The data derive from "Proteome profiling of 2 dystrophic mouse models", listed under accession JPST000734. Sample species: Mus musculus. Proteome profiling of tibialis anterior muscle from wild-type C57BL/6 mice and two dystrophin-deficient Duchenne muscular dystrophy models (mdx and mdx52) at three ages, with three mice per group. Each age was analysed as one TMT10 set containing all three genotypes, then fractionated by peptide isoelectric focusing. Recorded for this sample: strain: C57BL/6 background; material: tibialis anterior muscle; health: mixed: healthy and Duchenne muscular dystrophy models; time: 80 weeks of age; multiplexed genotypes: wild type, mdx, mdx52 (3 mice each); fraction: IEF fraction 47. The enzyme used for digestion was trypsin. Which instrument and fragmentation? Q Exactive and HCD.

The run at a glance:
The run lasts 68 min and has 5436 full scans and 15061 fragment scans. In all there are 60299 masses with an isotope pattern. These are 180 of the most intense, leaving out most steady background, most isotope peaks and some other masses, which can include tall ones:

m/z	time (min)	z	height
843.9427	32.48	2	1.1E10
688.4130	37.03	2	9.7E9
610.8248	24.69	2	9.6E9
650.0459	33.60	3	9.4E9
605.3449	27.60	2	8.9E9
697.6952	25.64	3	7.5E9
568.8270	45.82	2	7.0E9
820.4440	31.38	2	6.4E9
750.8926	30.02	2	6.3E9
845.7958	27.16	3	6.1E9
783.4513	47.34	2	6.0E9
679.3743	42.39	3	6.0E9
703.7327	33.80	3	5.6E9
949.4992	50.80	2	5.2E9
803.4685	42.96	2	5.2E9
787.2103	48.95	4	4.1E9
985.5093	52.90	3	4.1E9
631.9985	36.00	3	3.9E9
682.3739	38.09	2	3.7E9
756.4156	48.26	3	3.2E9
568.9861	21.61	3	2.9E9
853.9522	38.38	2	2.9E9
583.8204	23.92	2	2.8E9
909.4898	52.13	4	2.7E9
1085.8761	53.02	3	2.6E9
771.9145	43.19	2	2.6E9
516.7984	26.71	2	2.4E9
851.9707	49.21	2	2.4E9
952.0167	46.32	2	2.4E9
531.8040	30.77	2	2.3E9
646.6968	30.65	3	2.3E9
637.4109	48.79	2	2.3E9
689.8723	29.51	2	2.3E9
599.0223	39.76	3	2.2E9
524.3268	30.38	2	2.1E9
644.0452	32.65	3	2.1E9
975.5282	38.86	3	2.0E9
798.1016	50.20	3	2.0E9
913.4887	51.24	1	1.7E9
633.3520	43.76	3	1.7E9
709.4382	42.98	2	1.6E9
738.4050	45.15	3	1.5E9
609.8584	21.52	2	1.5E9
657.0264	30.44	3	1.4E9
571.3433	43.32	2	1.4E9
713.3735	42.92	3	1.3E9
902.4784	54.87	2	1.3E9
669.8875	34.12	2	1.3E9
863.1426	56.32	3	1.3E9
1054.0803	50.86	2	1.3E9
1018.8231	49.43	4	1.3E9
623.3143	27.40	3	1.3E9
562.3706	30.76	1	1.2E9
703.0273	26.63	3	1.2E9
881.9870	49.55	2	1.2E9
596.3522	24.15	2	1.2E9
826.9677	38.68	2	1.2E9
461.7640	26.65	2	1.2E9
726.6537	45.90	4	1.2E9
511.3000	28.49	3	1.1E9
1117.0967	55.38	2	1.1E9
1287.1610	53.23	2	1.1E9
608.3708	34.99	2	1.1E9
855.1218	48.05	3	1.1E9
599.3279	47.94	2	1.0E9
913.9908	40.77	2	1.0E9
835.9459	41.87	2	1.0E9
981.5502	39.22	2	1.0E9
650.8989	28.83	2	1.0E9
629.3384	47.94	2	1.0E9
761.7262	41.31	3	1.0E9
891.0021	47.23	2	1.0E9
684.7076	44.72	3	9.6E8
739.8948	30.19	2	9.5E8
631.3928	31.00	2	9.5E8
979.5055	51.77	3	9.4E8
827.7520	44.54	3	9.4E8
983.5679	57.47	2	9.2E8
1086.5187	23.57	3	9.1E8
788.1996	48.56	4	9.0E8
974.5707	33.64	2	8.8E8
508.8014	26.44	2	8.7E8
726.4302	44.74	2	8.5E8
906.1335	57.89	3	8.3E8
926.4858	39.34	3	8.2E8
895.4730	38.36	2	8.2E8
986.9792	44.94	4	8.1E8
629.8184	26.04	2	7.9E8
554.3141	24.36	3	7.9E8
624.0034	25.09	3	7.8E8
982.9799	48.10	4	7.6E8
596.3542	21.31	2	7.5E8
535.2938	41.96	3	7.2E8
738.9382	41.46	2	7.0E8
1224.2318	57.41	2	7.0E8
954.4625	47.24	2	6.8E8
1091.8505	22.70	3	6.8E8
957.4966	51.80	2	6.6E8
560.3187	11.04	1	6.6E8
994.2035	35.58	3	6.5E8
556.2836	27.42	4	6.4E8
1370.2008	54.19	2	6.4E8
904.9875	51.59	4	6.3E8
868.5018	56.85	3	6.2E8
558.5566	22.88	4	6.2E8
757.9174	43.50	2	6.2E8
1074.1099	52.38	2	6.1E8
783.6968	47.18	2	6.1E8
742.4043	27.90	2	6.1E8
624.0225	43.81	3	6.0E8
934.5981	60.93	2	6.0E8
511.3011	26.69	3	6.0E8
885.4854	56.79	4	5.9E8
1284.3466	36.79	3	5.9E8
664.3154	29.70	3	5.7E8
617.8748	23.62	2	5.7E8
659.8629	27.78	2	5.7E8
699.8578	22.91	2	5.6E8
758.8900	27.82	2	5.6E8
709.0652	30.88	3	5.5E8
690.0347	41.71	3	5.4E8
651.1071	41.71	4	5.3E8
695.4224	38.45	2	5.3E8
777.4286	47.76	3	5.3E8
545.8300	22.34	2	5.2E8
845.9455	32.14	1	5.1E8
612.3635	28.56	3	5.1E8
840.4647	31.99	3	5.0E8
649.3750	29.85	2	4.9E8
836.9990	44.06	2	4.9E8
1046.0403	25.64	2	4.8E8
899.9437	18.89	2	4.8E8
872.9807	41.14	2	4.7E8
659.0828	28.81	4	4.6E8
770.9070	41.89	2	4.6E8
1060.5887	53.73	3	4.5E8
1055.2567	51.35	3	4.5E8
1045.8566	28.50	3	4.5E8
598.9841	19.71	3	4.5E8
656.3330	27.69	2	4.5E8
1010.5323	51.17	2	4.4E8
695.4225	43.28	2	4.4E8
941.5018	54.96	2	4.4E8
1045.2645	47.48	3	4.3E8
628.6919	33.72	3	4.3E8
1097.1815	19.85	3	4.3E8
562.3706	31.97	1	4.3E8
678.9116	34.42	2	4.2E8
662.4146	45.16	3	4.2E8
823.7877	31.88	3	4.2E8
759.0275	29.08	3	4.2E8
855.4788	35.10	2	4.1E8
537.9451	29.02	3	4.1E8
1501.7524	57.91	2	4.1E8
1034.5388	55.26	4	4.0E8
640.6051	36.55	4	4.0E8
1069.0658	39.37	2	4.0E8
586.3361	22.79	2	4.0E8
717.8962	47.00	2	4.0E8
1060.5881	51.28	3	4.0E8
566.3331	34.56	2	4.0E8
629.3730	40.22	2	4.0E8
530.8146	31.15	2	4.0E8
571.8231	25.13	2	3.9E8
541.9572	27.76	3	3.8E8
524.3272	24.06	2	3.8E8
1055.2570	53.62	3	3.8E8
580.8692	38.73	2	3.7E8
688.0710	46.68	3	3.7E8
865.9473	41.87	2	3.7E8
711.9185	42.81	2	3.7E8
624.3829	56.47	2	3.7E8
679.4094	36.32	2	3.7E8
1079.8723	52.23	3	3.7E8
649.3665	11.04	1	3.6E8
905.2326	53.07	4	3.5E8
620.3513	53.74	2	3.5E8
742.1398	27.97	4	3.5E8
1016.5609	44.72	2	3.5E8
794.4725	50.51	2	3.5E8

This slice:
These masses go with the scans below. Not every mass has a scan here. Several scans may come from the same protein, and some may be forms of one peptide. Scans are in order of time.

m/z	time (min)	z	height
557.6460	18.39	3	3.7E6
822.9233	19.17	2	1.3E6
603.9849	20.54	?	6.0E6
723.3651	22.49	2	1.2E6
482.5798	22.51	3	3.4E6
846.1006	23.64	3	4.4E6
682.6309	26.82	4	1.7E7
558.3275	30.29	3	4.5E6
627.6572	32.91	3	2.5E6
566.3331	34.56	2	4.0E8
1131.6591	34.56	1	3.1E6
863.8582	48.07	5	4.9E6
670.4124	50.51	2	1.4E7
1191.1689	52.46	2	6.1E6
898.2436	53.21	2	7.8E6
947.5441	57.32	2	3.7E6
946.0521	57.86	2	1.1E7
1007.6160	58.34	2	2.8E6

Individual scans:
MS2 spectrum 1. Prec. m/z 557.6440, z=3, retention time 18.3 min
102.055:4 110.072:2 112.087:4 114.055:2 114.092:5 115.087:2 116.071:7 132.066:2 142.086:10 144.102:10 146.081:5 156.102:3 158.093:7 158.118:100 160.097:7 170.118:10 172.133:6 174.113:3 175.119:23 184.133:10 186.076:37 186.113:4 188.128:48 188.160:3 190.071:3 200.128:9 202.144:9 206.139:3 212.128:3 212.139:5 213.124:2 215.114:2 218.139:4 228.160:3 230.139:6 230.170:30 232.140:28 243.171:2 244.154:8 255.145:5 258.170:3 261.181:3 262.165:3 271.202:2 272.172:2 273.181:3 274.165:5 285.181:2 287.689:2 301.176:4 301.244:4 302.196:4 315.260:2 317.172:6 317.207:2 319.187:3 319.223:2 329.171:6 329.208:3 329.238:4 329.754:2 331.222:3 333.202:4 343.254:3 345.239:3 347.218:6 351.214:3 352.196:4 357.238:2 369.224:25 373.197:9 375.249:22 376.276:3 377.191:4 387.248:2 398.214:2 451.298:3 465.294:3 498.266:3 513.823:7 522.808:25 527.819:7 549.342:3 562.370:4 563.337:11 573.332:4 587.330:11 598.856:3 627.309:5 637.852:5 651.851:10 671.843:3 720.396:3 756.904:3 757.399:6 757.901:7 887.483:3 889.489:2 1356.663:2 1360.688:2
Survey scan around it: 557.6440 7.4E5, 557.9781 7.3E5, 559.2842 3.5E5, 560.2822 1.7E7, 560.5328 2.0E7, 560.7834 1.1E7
Peaks accounted for: y1 +R 175.119; y2 +P 272.172; y3 +P 369.224; y4 +E 498.266; y5 +E 627.309; y10²⁺ 671.843; b1 +[+229.1629]-V 329.238; b5²⁺ 465.294; b6²⁺ +D 522.808; b7²⁺ +E 587.330; b8²⁺ +E 651.851; y1-NH3 158.093; y2-NH3 255.145; y3-H2O 351.214; y3-NH3 352.196; a1 301.244; imm. E 102.055; imm. R-NH3 112.087; intact tag 230.170
ID: [+229.1629]-VK[+229.1629]GGEDEEPPR
Conf.: 0.99

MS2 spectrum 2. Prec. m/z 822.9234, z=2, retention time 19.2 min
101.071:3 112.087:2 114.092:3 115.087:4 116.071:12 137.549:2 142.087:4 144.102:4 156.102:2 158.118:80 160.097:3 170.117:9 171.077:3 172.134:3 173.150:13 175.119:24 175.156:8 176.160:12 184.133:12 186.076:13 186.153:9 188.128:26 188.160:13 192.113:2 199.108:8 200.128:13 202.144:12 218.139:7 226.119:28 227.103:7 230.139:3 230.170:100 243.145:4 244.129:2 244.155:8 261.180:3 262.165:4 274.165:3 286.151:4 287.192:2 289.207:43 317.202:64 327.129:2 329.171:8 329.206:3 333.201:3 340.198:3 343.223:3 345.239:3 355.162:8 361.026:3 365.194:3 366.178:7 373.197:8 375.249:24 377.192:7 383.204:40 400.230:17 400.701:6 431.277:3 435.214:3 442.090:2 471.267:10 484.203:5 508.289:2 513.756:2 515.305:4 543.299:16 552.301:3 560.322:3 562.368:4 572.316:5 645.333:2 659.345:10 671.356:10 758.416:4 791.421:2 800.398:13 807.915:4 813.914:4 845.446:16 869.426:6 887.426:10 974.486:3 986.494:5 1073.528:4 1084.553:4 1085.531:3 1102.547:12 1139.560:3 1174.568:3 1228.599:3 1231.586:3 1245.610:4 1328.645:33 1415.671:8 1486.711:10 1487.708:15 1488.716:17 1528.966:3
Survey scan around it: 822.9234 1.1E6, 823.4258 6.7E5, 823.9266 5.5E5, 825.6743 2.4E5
Peaks accounted for: y1 +R 175.119; y3 +PQ 400.230; y4 +A 471.267; y5 +T 572.316; y6 +S 659.345; y7 +V 758.416; y8 +S 845.446; y9 +E 974.486; y10 +Q 1102.547; y11 +E 1231.586; y12 +P 1328.645; b1 +[+229.1629]-S 317.202; b3 +PE 543.299; b4 +Q 671.356; b5 +E 800.398; b6 +S 887.426; b7 +V 986.494; b8 +S 1073.528; b9 +T 1174.568; b10 +A 1245.610; y2-NH3 286.151; y3-NH3 383.204; y10-NH3 1085.531; b6-H2O 869.426; b10-NH3 1228.599; a1 289.207; a3 515.305; p-H2O²⁺ 813.914; internal PEQ 355.162; internal PEQE 484.203; imm. Q 101.071; imm. R-NH3 112.087; intact tag 230.170
ID: [+229.1629]-SPEQESVSTAPQR
Conf.: 0.99

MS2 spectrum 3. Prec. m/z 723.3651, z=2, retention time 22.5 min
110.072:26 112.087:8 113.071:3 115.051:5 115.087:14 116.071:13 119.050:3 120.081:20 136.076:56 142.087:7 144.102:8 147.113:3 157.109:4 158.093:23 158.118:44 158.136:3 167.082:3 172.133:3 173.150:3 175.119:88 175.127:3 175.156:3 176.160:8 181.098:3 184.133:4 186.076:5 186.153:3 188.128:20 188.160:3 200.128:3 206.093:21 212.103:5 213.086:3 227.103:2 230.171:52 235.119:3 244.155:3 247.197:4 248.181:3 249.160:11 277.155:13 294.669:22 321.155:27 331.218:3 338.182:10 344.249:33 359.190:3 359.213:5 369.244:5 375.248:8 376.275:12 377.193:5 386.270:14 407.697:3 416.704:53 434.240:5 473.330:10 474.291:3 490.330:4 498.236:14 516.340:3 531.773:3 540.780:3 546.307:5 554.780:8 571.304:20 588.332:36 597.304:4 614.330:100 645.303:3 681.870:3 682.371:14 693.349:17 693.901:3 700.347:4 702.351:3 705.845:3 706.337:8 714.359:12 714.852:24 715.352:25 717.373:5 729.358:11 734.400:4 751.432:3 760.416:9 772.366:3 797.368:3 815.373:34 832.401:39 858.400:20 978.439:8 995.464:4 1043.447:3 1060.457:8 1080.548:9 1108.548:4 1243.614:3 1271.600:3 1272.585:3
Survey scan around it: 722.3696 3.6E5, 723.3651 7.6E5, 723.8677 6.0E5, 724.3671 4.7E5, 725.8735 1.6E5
Peaks accounted for: y1 +R 175.119; y2 +Y 338.182; y4 +YL 614.330; y5 +D 729.358; y6 +E 858.400; y8 +SD 1060.457; b1 +[+229.1629]-R 386.270; b3 +SD 588.332; b4 +E 717.373; b4²⁺ 359.190; b5 +D 832.401; b5²⁺ 416.704; b6 +Y 995.464; b6²⁺ 498.236; b7 +L 1108.548; b7²⁺ 554.780; b8 +Y 1271.600; y1-H2O 157.109; y1-NH3 158.093; y2-NH3 321.155; y3-NH3 434.240; y4-NH3 597.304; b3-NH3 571.304; b4-NH3 700.347; b5-NH3 815.373; b5-H2O²⁺ 407.697; b6-NH3 978.439; a7 1080.548; a8 1243.614; p-H2O²⁺ 714.359; p-NH3²⁺ 714.852; internal YL-CO 249.160; internal YL 277.155; imm. R-NH3 112.087; imm. Y 136.076; intact tag 230.171; p-NH3²⁺ 13C 715.352
ID: [+229.1629]-RSDEDYLYR
Conf.: 0.99

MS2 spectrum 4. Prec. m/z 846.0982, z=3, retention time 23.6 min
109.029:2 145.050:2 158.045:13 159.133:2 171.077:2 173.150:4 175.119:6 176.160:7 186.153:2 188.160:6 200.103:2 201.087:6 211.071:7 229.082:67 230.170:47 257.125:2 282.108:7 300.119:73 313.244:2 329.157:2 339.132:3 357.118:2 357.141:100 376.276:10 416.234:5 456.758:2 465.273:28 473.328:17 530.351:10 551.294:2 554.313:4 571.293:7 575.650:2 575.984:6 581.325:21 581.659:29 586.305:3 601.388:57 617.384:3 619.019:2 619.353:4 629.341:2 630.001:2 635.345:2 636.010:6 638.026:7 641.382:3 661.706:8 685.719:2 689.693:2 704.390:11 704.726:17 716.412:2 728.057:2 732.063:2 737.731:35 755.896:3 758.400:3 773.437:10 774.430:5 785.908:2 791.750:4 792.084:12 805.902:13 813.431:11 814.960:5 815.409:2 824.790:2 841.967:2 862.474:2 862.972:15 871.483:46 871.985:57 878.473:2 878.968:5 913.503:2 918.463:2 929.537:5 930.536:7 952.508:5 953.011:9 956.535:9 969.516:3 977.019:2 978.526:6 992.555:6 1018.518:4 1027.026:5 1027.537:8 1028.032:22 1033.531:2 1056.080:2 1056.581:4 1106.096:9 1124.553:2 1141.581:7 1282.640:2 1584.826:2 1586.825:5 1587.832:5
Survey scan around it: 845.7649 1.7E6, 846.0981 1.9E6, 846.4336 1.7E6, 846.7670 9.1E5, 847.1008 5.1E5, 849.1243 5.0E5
Peaks accounted for: none made
ID: unidentified

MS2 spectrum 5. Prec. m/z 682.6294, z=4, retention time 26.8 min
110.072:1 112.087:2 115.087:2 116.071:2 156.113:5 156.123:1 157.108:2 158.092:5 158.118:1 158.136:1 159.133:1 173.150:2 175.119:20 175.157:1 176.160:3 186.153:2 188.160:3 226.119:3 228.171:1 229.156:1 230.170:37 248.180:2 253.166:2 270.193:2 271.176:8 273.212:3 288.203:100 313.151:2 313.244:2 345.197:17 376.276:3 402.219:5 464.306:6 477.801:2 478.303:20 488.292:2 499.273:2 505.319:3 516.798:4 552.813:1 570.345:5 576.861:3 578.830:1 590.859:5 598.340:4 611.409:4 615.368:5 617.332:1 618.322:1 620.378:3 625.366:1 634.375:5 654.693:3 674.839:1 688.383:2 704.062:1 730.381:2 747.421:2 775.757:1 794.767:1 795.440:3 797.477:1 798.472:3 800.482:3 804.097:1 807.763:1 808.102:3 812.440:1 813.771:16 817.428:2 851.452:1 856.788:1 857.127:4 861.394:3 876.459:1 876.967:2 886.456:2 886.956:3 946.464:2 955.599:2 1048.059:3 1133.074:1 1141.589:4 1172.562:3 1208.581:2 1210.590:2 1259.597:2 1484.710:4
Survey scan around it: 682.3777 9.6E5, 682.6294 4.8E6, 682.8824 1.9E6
Peaks accounted for: y1 +R 175.119; y2 +L 288.203; y6 618.322; y7²⁺ +K[+229.1629] 488.292; y8²⁺ +E 552.813; y9²⁺ +E 617.332; y11²⁺ +PE 730.381; y14²⁺ +PQS 886.456; y18³⁺ 794.767; b1 +[+229.1629]-D 345.197; b2 +G 402.219; b3 +P 499.273; b4 +V 598.340; b5 +K[+229.1629] 955.599; b5²⁺ 478.303; b7²⁺ +PQ 590.859; b8²⁺ +S 634.375; b10²⁺ +PE 747.421; b12²⁺ +EE 876.459; b17³⁺ 813.771; y1-H2O 157.108; y1-NH3 158.092; y2-H2O 270.193; y2-NH3 271.176; b8-H2O²⁺ 625.366; a4 570.345; internal PQ 226.119; internal PQS 313.151; internal GPVK[+229.1629] 611.409; internal EK[+229.1629]AG 615.368; imm. R-NH3 112.087; intact tag 230.170; b12²⁺ 13C 876.967; y14²⁺ 13C 886.956
ID: [+229.1629]-DGPVK[+229.1629]PQSPEEEK[+229.1629]AGSDLR picked at isotope +1
Conf.: 0.99

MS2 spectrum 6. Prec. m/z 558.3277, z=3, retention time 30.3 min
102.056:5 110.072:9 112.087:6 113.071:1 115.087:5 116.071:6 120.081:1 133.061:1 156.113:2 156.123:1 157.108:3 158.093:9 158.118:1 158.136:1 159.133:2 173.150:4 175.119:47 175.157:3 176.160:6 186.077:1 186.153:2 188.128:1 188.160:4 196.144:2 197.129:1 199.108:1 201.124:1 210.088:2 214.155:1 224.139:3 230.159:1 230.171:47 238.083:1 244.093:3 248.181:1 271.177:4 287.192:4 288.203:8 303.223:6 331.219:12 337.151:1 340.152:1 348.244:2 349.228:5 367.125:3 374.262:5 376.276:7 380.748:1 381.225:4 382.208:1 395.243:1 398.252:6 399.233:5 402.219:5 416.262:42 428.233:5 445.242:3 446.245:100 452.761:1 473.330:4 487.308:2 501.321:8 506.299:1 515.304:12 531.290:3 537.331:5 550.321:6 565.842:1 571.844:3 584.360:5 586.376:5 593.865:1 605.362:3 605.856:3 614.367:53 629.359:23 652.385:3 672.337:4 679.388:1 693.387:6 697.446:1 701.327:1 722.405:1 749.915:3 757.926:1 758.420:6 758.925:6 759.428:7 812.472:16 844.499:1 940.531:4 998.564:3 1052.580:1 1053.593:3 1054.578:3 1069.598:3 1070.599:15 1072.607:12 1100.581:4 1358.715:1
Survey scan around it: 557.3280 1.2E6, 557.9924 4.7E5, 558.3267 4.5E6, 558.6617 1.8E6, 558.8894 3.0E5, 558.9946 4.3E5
Peaks accounted for: y1 +R 175.119; y2 +I 288.203; y3 +Q 416.262; y4 +D 531.290; y6²⁺ +K[+229.1629]L 501.321; y7²⁺ +E 565.842; y8²⁺ +P 614.367; b1 +[+229.1629]-T 331.219; b2 +D 446.245; b4 +PE 672.337; b5²⁺ +K[+229.1629] 515.304; b6²⁺ +L 571.844; b7²⁺ +D 629.359; b8²⁺ +Q 693.387; y1-H2O 157.108; y1-NH3 158.093; y2-NH3 271.177; y3-H2O 398.252; y3-NH3 399.233; y8-H2O²⁺ 605.362; y8-NH3²⁺ 605.856; b2-H2O 428.233; b5-H2O²⁺ 506.299; a1 303.223; internal DQ 244.093; internal EK[+229.1629] 487.308; internal PEK[+229.1629] 584.360; internal K[+229.1629]LD 586.376; internal PEK[+229.1629]L 697.446; internal PEK[+229.1629]LD 812.472; internal PEK[+229.1629]LDQ 940.531; imm. E 102.056; imm. R-NH3 112.087; intact tag 230.171
ID: [+229.1629]-TDPEK[+229.1629]LDQIR
Conf.: 0.99

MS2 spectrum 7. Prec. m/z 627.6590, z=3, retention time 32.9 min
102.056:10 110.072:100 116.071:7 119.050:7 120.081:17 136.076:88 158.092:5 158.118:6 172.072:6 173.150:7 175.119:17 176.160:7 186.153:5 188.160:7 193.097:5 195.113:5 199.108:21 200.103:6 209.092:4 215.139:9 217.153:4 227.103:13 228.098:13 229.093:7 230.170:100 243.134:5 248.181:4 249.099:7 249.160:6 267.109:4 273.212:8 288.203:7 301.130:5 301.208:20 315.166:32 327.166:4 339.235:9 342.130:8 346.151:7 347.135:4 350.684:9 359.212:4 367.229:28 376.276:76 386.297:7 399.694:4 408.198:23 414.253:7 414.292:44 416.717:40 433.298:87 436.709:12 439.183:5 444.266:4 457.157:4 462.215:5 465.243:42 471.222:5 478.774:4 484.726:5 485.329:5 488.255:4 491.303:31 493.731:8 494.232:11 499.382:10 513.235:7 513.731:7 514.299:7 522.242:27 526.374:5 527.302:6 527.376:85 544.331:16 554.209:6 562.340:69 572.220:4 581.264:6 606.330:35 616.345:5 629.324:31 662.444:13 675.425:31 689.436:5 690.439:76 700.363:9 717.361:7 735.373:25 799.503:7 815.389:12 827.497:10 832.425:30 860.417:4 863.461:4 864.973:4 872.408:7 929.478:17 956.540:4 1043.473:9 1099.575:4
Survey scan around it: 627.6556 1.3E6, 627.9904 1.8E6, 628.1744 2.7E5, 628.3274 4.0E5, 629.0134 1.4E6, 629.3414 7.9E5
Peaks accounted for: y1 +K[+229.1629] 376.276; y2 +G 433.298; y2²⁺ 217.153; y3 +E 562.340; y4 +I 675.425; b1 +[+229.1629]-H 367.229; b2 +F 514.299; b3 +D 629.324; b3²⁺ 315.166; b4 +A 700.363; b4²⁺ 350.684; b5 +D 815.389; b5²⁺ 408.198; b6 +G 872.408; b6²⁺ 436.709; b7²⁺ +N 493.731; b8 +G 1043.473; b8²⁺ 522.242; y3-H2O 544.331; b7-H2O²⁺ 484.726; b8-H2O²⁺ 513.235; b8-NH3²⁺ 513.731; a1 339.235; internal GN 172.072; internal IE-CO 215.139; internal GNG 229.093; internal IE 243.134; imm. E 102.056; imm. H 110.072; imm. F 120.081; imm. Y 136.076; intact tag 230.170
ID: [+229.1629]-HFDADGNGYIEGK[+229.1629]
Conf.: 0.99

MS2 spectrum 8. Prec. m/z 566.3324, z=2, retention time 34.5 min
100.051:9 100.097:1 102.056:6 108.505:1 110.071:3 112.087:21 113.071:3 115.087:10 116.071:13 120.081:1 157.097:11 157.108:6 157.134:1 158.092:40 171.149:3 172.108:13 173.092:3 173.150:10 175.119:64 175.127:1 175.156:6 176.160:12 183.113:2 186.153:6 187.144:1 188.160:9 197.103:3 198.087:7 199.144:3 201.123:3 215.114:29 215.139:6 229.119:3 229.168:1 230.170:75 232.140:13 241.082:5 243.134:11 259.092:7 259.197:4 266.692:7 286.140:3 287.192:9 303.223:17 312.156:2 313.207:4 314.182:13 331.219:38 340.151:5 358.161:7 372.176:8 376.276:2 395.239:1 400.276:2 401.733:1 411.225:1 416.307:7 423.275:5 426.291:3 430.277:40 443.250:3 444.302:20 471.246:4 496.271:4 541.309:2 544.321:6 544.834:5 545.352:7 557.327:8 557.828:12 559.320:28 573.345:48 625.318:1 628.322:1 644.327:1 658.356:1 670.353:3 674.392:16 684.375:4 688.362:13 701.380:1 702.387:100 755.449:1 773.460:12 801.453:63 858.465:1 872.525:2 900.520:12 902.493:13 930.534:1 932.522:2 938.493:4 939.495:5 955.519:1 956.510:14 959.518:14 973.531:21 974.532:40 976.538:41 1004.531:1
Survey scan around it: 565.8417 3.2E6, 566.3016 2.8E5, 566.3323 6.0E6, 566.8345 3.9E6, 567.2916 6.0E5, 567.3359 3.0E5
Peaks accounted for: y1 +R 175.119; y2 +G 232.140; y4 +VV 430.277; y5 +E 559.320; y6 +E 688.362; b1 +[+229.1629]-T 331.219; b2 +I 444.302; b3 +E 573.345; b4 +E 702.387; b5 +V 801.453; b6 +V 900.520; y1-H2O 157.108; y1-NH3 158.092; y2-NH3 215.114; y3-NH3 314.182; y5-H2O 541.309; y6-H2O 670.353; b2-H2O 426.291; b4-H2O 684.375; a1 303.223; a2 416.307; a3 545.352; a4 674.392; a5 773.460; a6 872.525; p-H2O²⁺ 557.327; internal VG 157.097; internal VV-CO 171.149; internal VV 199.144; internal EV-CO 201.123; internal IE-CO 215.139; internal EV 229.119; internal EE-H2O 241.082; internal IE 243.134; internal EE 259.092; internal EEV-H2O 340.151; internal EEV 358.161; internal IEE 372.176; internal IEEV 471.246; imm. E 102.056; imm. R-NH3 112.087; intact tag 230.170
ID: [+229.1629]-TIEEVVGR
Conf.: 0.99

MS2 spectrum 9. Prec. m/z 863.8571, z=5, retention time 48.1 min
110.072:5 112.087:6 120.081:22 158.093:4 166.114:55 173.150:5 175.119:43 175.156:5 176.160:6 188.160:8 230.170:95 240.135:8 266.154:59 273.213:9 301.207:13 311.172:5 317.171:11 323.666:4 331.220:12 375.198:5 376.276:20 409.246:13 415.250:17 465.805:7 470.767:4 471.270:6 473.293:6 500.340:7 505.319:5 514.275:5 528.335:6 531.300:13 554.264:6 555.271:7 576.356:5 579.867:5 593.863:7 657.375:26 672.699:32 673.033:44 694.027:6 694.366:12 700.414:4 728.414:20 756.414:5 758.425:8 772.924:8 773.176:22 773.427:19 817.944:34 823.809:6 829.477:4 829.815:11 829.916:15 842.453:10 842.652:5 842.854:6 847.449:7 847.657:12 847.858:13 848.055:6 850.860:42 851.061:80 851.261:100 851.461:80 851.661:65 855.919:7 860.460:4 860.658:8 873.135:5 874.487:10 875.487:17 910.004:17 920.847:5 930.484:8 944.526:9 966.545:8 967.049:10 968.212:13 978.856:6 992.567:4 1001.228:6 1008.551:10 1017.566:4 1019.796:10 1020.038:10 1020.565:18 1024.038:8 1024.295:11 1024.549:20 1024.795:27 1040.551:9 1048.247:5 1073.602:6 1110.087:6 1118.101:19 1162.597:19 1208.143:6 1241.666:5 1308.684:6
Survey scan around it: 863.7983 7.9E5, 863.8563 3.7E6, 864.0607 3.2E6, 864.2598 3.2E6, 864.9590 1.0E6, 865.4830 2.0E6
Peaks accounted for: y1 +R 175.119; y2 +R 331.220; y2²⁺ 166.114; y4 +AE 531.300; y4²⁺ 266.154; y5²⁺ +D 323.666; y10²⁺ 555.271; y18²⁺ 1040.551; y18³⁺ 694.027; b1 +[+229.1629]-A 301.207; b2 +N 415.250; b3 +L 528.335; b4 +E 657.375; b5 +A 728.414; b6 +F 875.487; b9 +TAD 1162.597; b11²⁺ +K[+229.1629]D 817.944; b12²⁺ +I 874.487; b13²⁺ +A 910.004; b14²⁺ +I 966.545; b17²⁺ +TSD 1118.101; b20³⁺ +K[+229.1629]PA 920.847; b21³⁺ +A 944.526; b22³⁺ +A 968.212; b23³⁺ +V 1001.228; y1-NH3 158.093; y4-NH3 514.275; b15-NH3²⁺ 1008.551; a1 273.213; a3 500.340; p-CH4SO⁵⁺ 850.860; internal PAA 240.135; internal PAAA 311.172; imm. R-NH3 112.087; imm. F 120.081; intact tag 230.170; y18³⁺ 13C 694.366; p-CH4SO⁵⁺ 13C 851.061; p-CH4SO⁵⁺ 13C2 851.261; p-CH4SO⁵⁺ 13C3 851.461; b14²⁺ 13C 967.049
ID: [+229.1629]-ANLEAFTADK[+229.1629]DIAITSDK[+229.1629]PAAAVGM[+15.9949]AGSFTDAERR picked at isotope +1
Conf.: 0.85
Competing matches: [+229.1629]-ANLEAFTADK[+229.1629]DIAITSDK[+229.1629]P[+15.9949]AAAVGMAGSFTDAERR picked at isotope +1 (confidence 0.10)

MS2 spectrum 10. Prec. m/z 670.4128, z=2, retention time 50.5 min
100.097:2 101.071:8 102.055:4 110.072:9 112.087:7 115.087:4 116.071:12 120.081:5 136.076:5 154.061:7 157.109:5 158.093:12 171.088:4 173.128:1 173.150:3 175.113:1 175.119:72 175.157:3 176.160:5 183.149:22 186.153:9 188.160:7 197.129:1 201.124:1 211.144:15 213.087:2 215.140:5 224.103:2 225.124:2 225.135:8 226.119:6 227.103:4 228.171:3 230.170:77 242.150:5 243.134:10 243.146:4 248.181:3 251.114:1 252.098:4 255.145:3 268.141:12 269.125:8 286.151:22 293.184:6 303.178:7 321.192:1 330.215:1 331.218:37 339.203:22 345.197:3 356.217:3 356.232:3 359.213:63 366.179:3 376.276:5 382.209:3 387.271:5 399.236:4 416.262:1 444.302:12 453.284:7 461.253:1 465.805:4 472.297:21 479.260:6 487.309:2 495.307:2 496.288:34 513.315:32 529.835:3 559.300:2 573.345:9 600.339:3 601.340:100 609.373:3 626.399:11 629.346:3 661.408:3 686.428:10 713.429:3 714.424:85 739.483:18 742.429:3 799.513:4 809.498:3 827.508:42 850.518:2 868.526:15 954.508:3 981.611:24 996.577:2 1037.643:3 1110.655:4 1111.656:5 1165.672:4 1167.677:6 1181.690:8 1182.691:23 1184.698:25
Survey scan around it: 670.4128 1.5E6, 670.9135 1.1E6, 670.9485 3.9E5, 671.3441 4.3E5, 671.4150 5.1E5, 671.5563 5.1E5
Peaks accounted for: y1 +R 175.119; y2 +Q 303.178; y3 +L 416.262; y4 +P 513.315; y5 +I 626.399; y6 +I 739.483; y7 +E 868.526; y8 +I 981.611; b1 +[+229.1629]-E 359.213; b2 +I 472.297; b3 +E 601.340; b4 +I 714.424; b5 +I 827.508; b7 +PL 1037.643; y1-H2O 157.109; y1-NH3 158.093; y2-NH3 286.151; y3-NH3 399.236; y4-H2O 495.307; y4-NH3 496.288; y5-NH3 609.373; y7-H2O 850.518; b5-H2O 809.498; a1 331.218; a2 444.302; a3 573.345; a4 686.428; a5 799.513; p-H2O²⁺ 661.408; internal IP-CO 183.149; internal IP 211.144; internal IE-CO 215.140; internal IE-H2O 225.124; internal LQ 242.150; internal IE 243.134; internal PLQ 339.203; internal IEI 356.217; imm. Q 101.071; imm. E 102.055; imm. R-NH3 112.087; intact tag 230.170
ID: [+229.1629]-EIEIIPLQR
Conf.: 0.99

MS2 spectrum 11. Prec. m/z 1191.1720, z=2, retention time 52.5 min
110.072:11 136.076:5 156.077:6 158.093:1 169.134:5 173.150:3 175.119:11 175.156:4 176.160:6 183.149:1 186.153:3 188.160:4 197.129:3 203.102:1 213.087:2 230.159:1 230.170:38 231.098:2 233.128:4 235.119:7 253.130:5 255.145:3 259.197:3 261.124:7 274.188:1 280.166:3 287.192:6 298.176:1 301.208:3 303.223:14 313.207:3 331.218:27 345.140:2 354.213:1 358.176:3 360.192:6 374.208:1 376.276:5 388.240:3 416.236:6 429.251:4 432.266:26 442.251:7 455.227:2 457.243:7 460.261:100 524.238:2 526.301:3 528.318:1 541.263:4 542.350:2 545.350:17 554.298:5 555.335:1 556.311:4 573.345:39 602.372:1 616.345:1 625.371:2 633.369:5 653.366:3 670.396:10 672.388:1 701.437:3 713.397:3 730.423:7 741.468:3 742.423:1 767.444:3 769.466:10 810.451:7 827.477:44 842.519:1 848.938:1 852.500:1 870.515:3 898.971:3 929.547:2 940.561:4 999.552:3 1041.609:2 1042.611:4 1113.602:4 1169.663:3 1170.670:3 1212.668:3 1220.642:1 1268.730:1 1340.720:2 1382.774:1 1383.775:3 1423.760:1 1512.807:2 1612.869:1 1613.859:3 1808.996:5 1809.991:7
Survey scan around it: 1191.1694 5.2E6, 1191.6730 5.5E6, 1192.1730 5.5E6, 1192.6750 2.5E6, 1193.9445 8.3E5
Peaks accounted for: y1 +R 175.119; y2 +V 274.188; y5 +PYV 633.369; y6 +P 730.423; y7 +P 827.477; y8 +I 940.561; y9 +T 1041.609; y10 +Q 1169.663; y11 +V 1268.730; y12 +N 1382.774; y14 +TE 1612.869; y16 +PV 1808.996; b1 +[+229.1629]-T 331.218; b2 +E 460.261; b3 +L 573.345; b4 +P 670.396; b5 +V 769.466; b6 +T 870.515; b7 +E 999.552; b8 +N 1113.602; b9 +V 1212.668; b10 +Q 1340.720; y1-NH3 158.093; y5-NH3 616.345; y6-NH3 713.397; y7-NH3 810.451; b2-H2O 442.251; b3-H2O 555.335; b6-H2O 852.500; b11-H2O 1423.760; a1 303.223; a2 432.266; a3 545.350; a5 741.468; a6 842.519; internal PV-CO 169.134; internal PV 197.129; internal TE-CO 203.102; internal TE-H2O 213.087; internal TE 231.098; internal PY-CO 233.128; internal PY 261.124; internal PVT-H2O 280.166; internal PVT 298.176; internal TEN 345.140; internal PPY 358.176; internal PYV 360.192; internal PPPY 455.227; internal PPYV 457.243; internal PVTEN 541.263; internal PPPYV 554.298; internal PPYVV 556.311; internal PPPYVV 653.366; imm. Y 136.076; intact tag 230.170; y10 13C 1170.670; y16 13C 1809.991
ID: [+229.1629]-TELPVTENVQTIPPPYVVR
Conf.: 0.99

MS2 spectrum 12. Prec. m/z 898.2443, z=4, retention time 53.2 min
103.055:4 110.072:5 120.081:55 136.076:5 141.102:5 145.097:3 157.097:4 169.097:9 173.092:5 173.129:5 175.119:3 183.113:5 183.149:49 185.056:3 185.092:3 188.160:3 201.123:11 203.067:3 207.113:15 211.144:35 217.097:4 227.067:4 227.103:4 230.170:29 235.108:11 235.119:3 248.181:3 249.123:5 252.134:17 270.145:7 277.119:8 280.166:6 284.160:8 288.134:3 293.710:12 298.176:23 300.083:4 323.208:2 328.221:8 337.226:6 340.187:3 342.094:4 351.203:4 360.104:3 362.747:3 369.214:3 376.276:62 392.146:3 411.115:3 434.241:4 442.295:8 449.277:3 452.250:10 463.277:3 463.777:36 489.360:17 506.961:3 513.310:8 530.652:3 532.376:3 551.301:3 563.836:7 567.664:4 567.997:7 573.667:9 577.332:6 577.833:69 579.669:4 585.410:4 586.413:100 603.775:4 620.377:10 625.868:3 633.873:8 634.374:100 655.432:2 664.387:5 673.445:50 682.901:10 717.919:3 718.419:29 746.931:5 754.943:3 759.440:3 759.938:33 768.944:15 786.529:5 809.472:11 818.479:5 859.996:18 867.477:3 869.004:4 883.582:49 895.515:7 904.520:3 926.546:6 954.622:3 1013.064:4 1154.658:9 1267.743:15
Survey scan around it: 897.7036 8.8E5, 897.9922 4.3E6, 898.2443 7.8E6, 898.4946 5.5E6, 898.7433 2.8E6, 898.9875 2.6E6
Peaks accounted for: y1 +K[+229.1629] 376.276; y2 +L 489.360; y3 +P 586.413; y3²⁺ 293.710; y4 +S 673.445; y4²⁺ 337.226; y5 +L 786.529; y6 +P 883.582; y6²⁺ 442.295; y7 +A 954.622; b2²⁺ +[+229.1629]-HK[+229.1629] 362.747; b4 +SD 926.546; b4²⁺ 463.777; b5²⁺ +V 513.310; b6 +E 1154.658; b6²⁺ 577.833; b7 +I 1267.743; b7²⁺ 634.374; b8²⁺ +P 682.901; b9²⁺ +A 718.419; b10²⁺ +T 768.944; b11²⁺ +V 818.479; b12²⁺ +T 869.004; b12³⁺ 579.669; b13²⁺ +A 904.520; y4-H2O 655.432; y4-H2O²⁺ 328.221; b10-H2O²⁺ 759.938; b11-H2O²⁺ 809.472; b12-H2O²⁺ 859.996; b13-H2O²⁺ 895.515; b15-NH3²⁺ 1013.064; internal PA-CO 141.102; internal AT-CO 145.097; internal SP-CO 157.097; internal PA 169.097; internal AT 173.092; internal TV-CO 173.129; internal TV-H2O 183.113; internal IP-CO 183.149; internal SD-H2O 185.056; internal SP 185.092; internal TV 201.123; internal SD 203.067; internal FS-CO 207.113; internal IP 211.144; internal FS-H2O 217.097; internal FS 235.108; internal FE-CO 249.123; internal PAT-H2O 252.134; internal PAT 270.145; internal FE 277.119; internal PLS-H2O 280.166; internal PLS 298.176; internal EIP 340.187; internal EDD-H2O 342.094; internal EDD 360.104; internal PATV 369.214; internal FED 392.146; imm. H 110.072; imm. F 120.081; intact tag 230.170
ID: [+229.1629]-HK[+229.1629]SDVEIPATVTAFSFEDDSAPLSPLK[+229.1629] picked at isotope +1
Conf.: 0.99

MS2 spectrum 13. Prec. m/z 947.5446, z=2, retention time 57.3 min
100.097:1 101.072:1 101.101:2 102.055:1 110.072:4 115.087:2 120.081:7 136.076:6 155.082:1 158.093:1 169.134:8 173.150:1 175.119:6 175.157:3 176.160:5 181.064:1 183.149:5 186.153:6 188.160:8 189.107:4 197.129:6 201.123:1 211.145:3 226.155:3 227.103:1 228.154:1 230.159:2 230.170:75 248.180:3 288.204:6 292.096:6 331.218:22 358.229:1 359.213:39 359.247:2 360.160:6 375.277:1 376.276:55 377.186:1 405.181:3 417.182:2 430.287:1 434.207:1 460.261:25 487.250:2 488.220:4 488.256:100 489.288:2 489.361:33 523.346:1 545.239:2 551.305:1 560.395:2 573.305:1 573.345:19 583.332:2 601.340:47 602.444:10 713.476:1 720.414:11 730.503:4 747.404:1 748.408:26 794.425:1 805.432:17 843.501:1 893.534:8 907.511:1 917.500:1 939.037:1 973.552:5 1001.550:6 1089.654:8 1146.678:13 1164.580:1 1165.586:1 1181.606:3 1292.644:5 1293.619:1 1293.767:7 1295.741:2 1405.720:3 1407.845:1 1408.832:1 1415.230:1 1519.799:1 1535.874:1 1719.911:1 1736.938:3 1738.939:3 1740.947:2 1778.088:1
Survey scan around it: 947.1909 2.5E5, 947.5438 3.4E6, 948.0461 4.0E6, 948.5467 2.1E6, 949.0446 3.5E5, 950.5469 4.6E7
Peaks accounted for: y1 +K[+229.1629] 376.276; y2 +L 489.361; y3 +I 602.444; y4 +Q 730.503; y5 +M[+31.9898] 893.534; y7 +PV 1089.654; y8 +G 1146.678; y11 +EIF 1535.874; b1 +[+229.1629]-E 359.213; b2 +E 488.256; b3 +I 601.340; b4 +F 748.408; b5 +G 805.432; b7 +PV 1001.550; b8 +M[+31.9898] 1164.580; b9 +Q 1292.644; b10 +I 1405.720; y1-NH3 359.247; y4-NH3 713.476; b3-H2O 583.332; a1 331.218; a2 460.261; a3 573.345; a4 720.414; a7 973.552; p-NH3²⁺ 939.037; internal GP 155.082; internal PV-CO 169.134; internal PV 197.129; internal M[+31.9898]Q 292.096; internal PVM[+31.9898] 360.160; internal M[+31.9898]QI 405.181; internal GPVM[+31.9898] 417.182; internal PVM[+31.9898]Q 488.220; imm. Q 101.072; imm. E 102.055; imm. F 120.081; intact tag 230.170; b8 13C 1165.586
ID: [+229.1629]-EEIFGPVM[+31.9898]QILK[+229.1629]
Conf.: 0.90

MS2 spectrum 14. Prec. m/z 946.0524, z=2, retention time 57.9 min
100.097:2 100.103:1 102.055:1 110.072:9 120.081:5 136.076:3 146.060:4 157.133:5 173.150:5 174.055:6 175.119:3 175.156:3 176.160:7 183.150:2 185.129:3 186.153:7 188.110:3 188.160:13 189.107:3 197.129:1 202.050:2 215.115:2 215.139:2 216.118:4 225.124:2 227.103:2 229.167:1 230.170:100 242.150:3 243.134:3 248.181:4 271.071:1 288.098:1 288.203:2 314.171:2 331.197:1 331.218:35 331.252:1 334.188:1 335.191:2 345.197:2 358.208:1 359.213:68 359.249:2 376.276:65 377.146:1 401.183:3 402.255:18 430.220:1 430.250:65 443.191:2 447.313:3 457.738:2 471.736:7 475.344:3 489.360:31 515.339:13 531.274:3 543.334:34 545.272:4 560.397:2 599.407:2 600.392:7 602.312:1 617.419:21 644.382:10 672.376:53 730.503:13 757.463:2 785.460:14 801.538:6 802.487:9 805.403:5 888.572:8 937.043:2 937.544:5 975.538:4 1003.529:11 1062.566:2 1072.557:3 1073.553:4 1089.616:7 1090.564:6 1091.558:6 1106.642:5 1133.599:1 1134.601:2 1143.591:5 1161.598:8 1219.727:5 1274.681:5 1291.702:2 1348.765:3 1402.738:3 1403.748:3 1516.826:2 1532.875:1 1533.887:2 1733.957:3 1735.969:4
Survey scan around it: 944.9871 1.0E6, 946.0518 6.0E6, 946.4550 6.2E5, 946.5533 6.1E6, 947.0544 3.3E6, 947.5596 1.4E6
Peaks accounted for: y1 +K[+229.1629] 376.276; y2 +L 489.360; y3 +Q 617.419; y4 +L 730.503; y5 +A 801.538; y6 +S 888.572; y7 +W[+31.9898] 1106.642; y8 +L 1219.727; y9 +E 1348.765; y11 +AL 1532.875; b1 +[+229.1629]-E 359.213; b2 +A 430.250; b3 +L 543.334; b4 +E 672.376; b5 +L 785.460; b6 +W[+31.9898] 1003.529; b7 +S 1090.564; b8 +A 1161.598; b9 +L 1274.681; b10 +Q 1402.738; y1-NH3 359.249; y3-H2O 599.407; y3-NH3 600.392; y7-NH3 1089.616; b7-H2O 1072.557; b8-H2O 1143.591; a1 331.218; a2 402.255; a3 515.339; a4 644.382; a5 757.463; a6 975.538; a7 1062.566; a8 1133.599; p-H2O²⁺ 937.043; p-NH3²⁺ 937.544; internal AL-CO 157.133; internal AL 185.129; internal LE-CO 215.139; internal LE-H2O 225.124; internal LQ 242.150; internal LE 243.134; internal ALE 314.171; internal W[+31.9898]SA 377.146; imm. E 102.055; intact tag 230.170; b10 13C 1403.748
ID: [+229.1629]-EALELW[+31.9898]SALQLK[+229.1629]
Conf.: 0.90

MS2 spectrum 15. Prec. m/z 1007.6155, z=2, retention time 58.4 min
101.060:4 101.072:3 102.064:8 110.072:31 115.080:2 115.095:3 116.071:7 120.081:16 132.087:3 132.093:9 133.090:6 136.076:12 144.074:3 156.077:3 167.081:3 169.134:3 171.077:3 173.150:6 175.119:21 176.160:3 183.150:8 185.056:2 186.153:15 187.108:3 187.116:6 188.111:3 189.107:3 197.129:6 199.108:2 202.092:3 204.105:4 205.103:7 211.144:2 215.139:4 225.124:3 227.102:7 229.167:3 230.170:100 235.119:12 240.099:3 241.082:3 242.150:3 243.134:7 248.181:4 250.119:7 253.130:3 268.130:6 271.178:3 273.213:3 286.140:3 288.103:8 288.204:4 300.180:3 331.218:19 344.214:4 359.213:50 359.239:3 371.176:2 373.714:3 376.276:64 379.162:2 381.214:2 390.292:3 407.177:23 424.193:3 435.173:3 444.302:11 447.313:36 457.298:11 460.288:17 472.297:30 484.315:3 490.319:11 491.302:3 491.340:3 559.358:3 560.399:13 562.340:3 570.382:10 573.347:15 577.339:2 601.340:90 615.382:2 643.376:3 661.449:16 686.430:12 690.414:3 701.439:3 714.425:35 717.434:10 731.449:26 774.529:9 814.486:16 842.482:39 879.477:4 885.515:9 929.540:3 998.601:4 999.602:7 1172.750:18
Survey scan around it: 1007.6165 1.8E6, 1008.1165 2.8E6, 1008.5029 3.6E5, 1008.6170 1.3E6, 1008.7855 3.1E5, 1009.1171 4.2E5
Peaks accounted for: y1 +K[+229.1629] 376.276; y2 +A 447.313; y3 +L 560.399; y4 +T 661.449; y5 +L 774.529; y9 1172.750; b1 +[+229.1629]-E 359.213; b2 +L 472.297; b3 +E 601.340; b4 +L 714.425; b5 +Q 842.482; a1 331.218; a2 444.302; a3 573.347; a4 686.430; a5 814.486; p-H2O²⁺ 998.601; internal TL-H2O 197.129; internal TL 215.139; internal LE-H2O 225.124; internal LQ 242.150; internal LE 243.134; internal PST-H2O 268.130; internal PST 286.140; imm. Q 101.072; intact tag 230.170
ID: [+229.1629]-ELELQPSTLLTLAK[+229.1629]
Conf.: 0.99

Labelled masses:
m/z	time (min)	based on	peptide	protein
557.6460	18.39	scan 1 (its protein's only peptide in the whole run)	[+229.1629]-VK[+229.1629]GGEDEEPPR	Pus1 (rests on one peptide)
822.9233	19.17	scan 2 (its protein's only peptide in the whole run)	[+229.1629]-SPEQESVSTAPQR	Spart (rests on one peptide)
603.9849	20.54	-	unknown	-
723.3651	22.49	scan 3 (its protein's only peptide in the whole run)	[+229.1629]-RSDEDYLYR	Por (rests on one peptide)
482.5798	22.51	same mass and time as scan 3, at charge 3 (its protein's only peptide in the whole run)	[+229.1629]-RSDEDYLYR	Por (rests on one peptide)
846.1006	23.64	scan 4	unknown	-
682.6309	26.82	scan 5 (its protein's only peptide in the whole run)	[+229.1629]-DGPVK[+229.1629]PQSPEEEK[+229.1629]AGSDLR picked at isotope +1	Slc39a7 (rests on one peptide)
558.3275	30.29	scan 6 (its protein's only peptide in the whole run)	[+229.1629]-TDPEK[+229.1629]LDQIR	Tcp1 (rests on one peptide)
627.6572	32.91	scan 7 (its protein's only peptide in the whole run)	[+229.1629]-HFDADGNGYIEGK[+229.1629]	Calb2 (rests on one peptide)
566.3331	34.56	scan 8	[+229.1629]-TIEEVVGR	Aldh2
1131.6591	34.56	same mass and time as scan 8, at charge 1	[+229.1629]-TIEEVVGR	Aldh2
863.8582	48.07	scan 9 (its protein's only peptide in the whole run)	[+229.1629]-ANLEAFTADK[+229.1629]DIAITSDK[+229.1629]PAAAVGM[+15.9949]AGSFTDAERR picked at isotope +1 (site uncertain)	Kif5b (rests on one peptide)
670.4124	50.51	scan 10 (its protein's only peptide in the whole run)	[+229.1629]-EIEIIPLQR	Impa1 (rests on one peptide)
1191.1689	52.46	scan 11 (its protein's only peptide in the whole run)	[+229.1629]-TELPVTENVQTIPPPYVVR	Babam1 (rests on one peptide)
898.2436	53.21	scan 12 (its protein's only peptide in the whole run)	[+229.1629]-HK[+229.1629]SDVEIPATVTAFSFEDDSAPLSPLK[+229.1629] picked at isotope +1	Add3 (rests on one peptide)
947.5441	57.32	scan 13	[+229.1629]-EEIFGPVM[+31.9898]QILK[+229.1629]	Aldh2
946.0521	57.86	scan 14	[+229.1629]-EALELW[+31.9898]SALQLK[+229.1629]	Fn3krp
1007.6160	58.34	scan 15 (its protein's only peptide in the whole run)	[+229.1629]-ELELQPSTLLTLAK[+229.1629]	Aoc1l3 (rests on one peptide)

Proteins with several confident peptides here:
- Scans 8 and 13: 2 peptides of Aldehyde dehydrogenase, mitochondrial (Aldh2, P47738). These scans cover residues 417-428 and 431-438 of its 519 residues.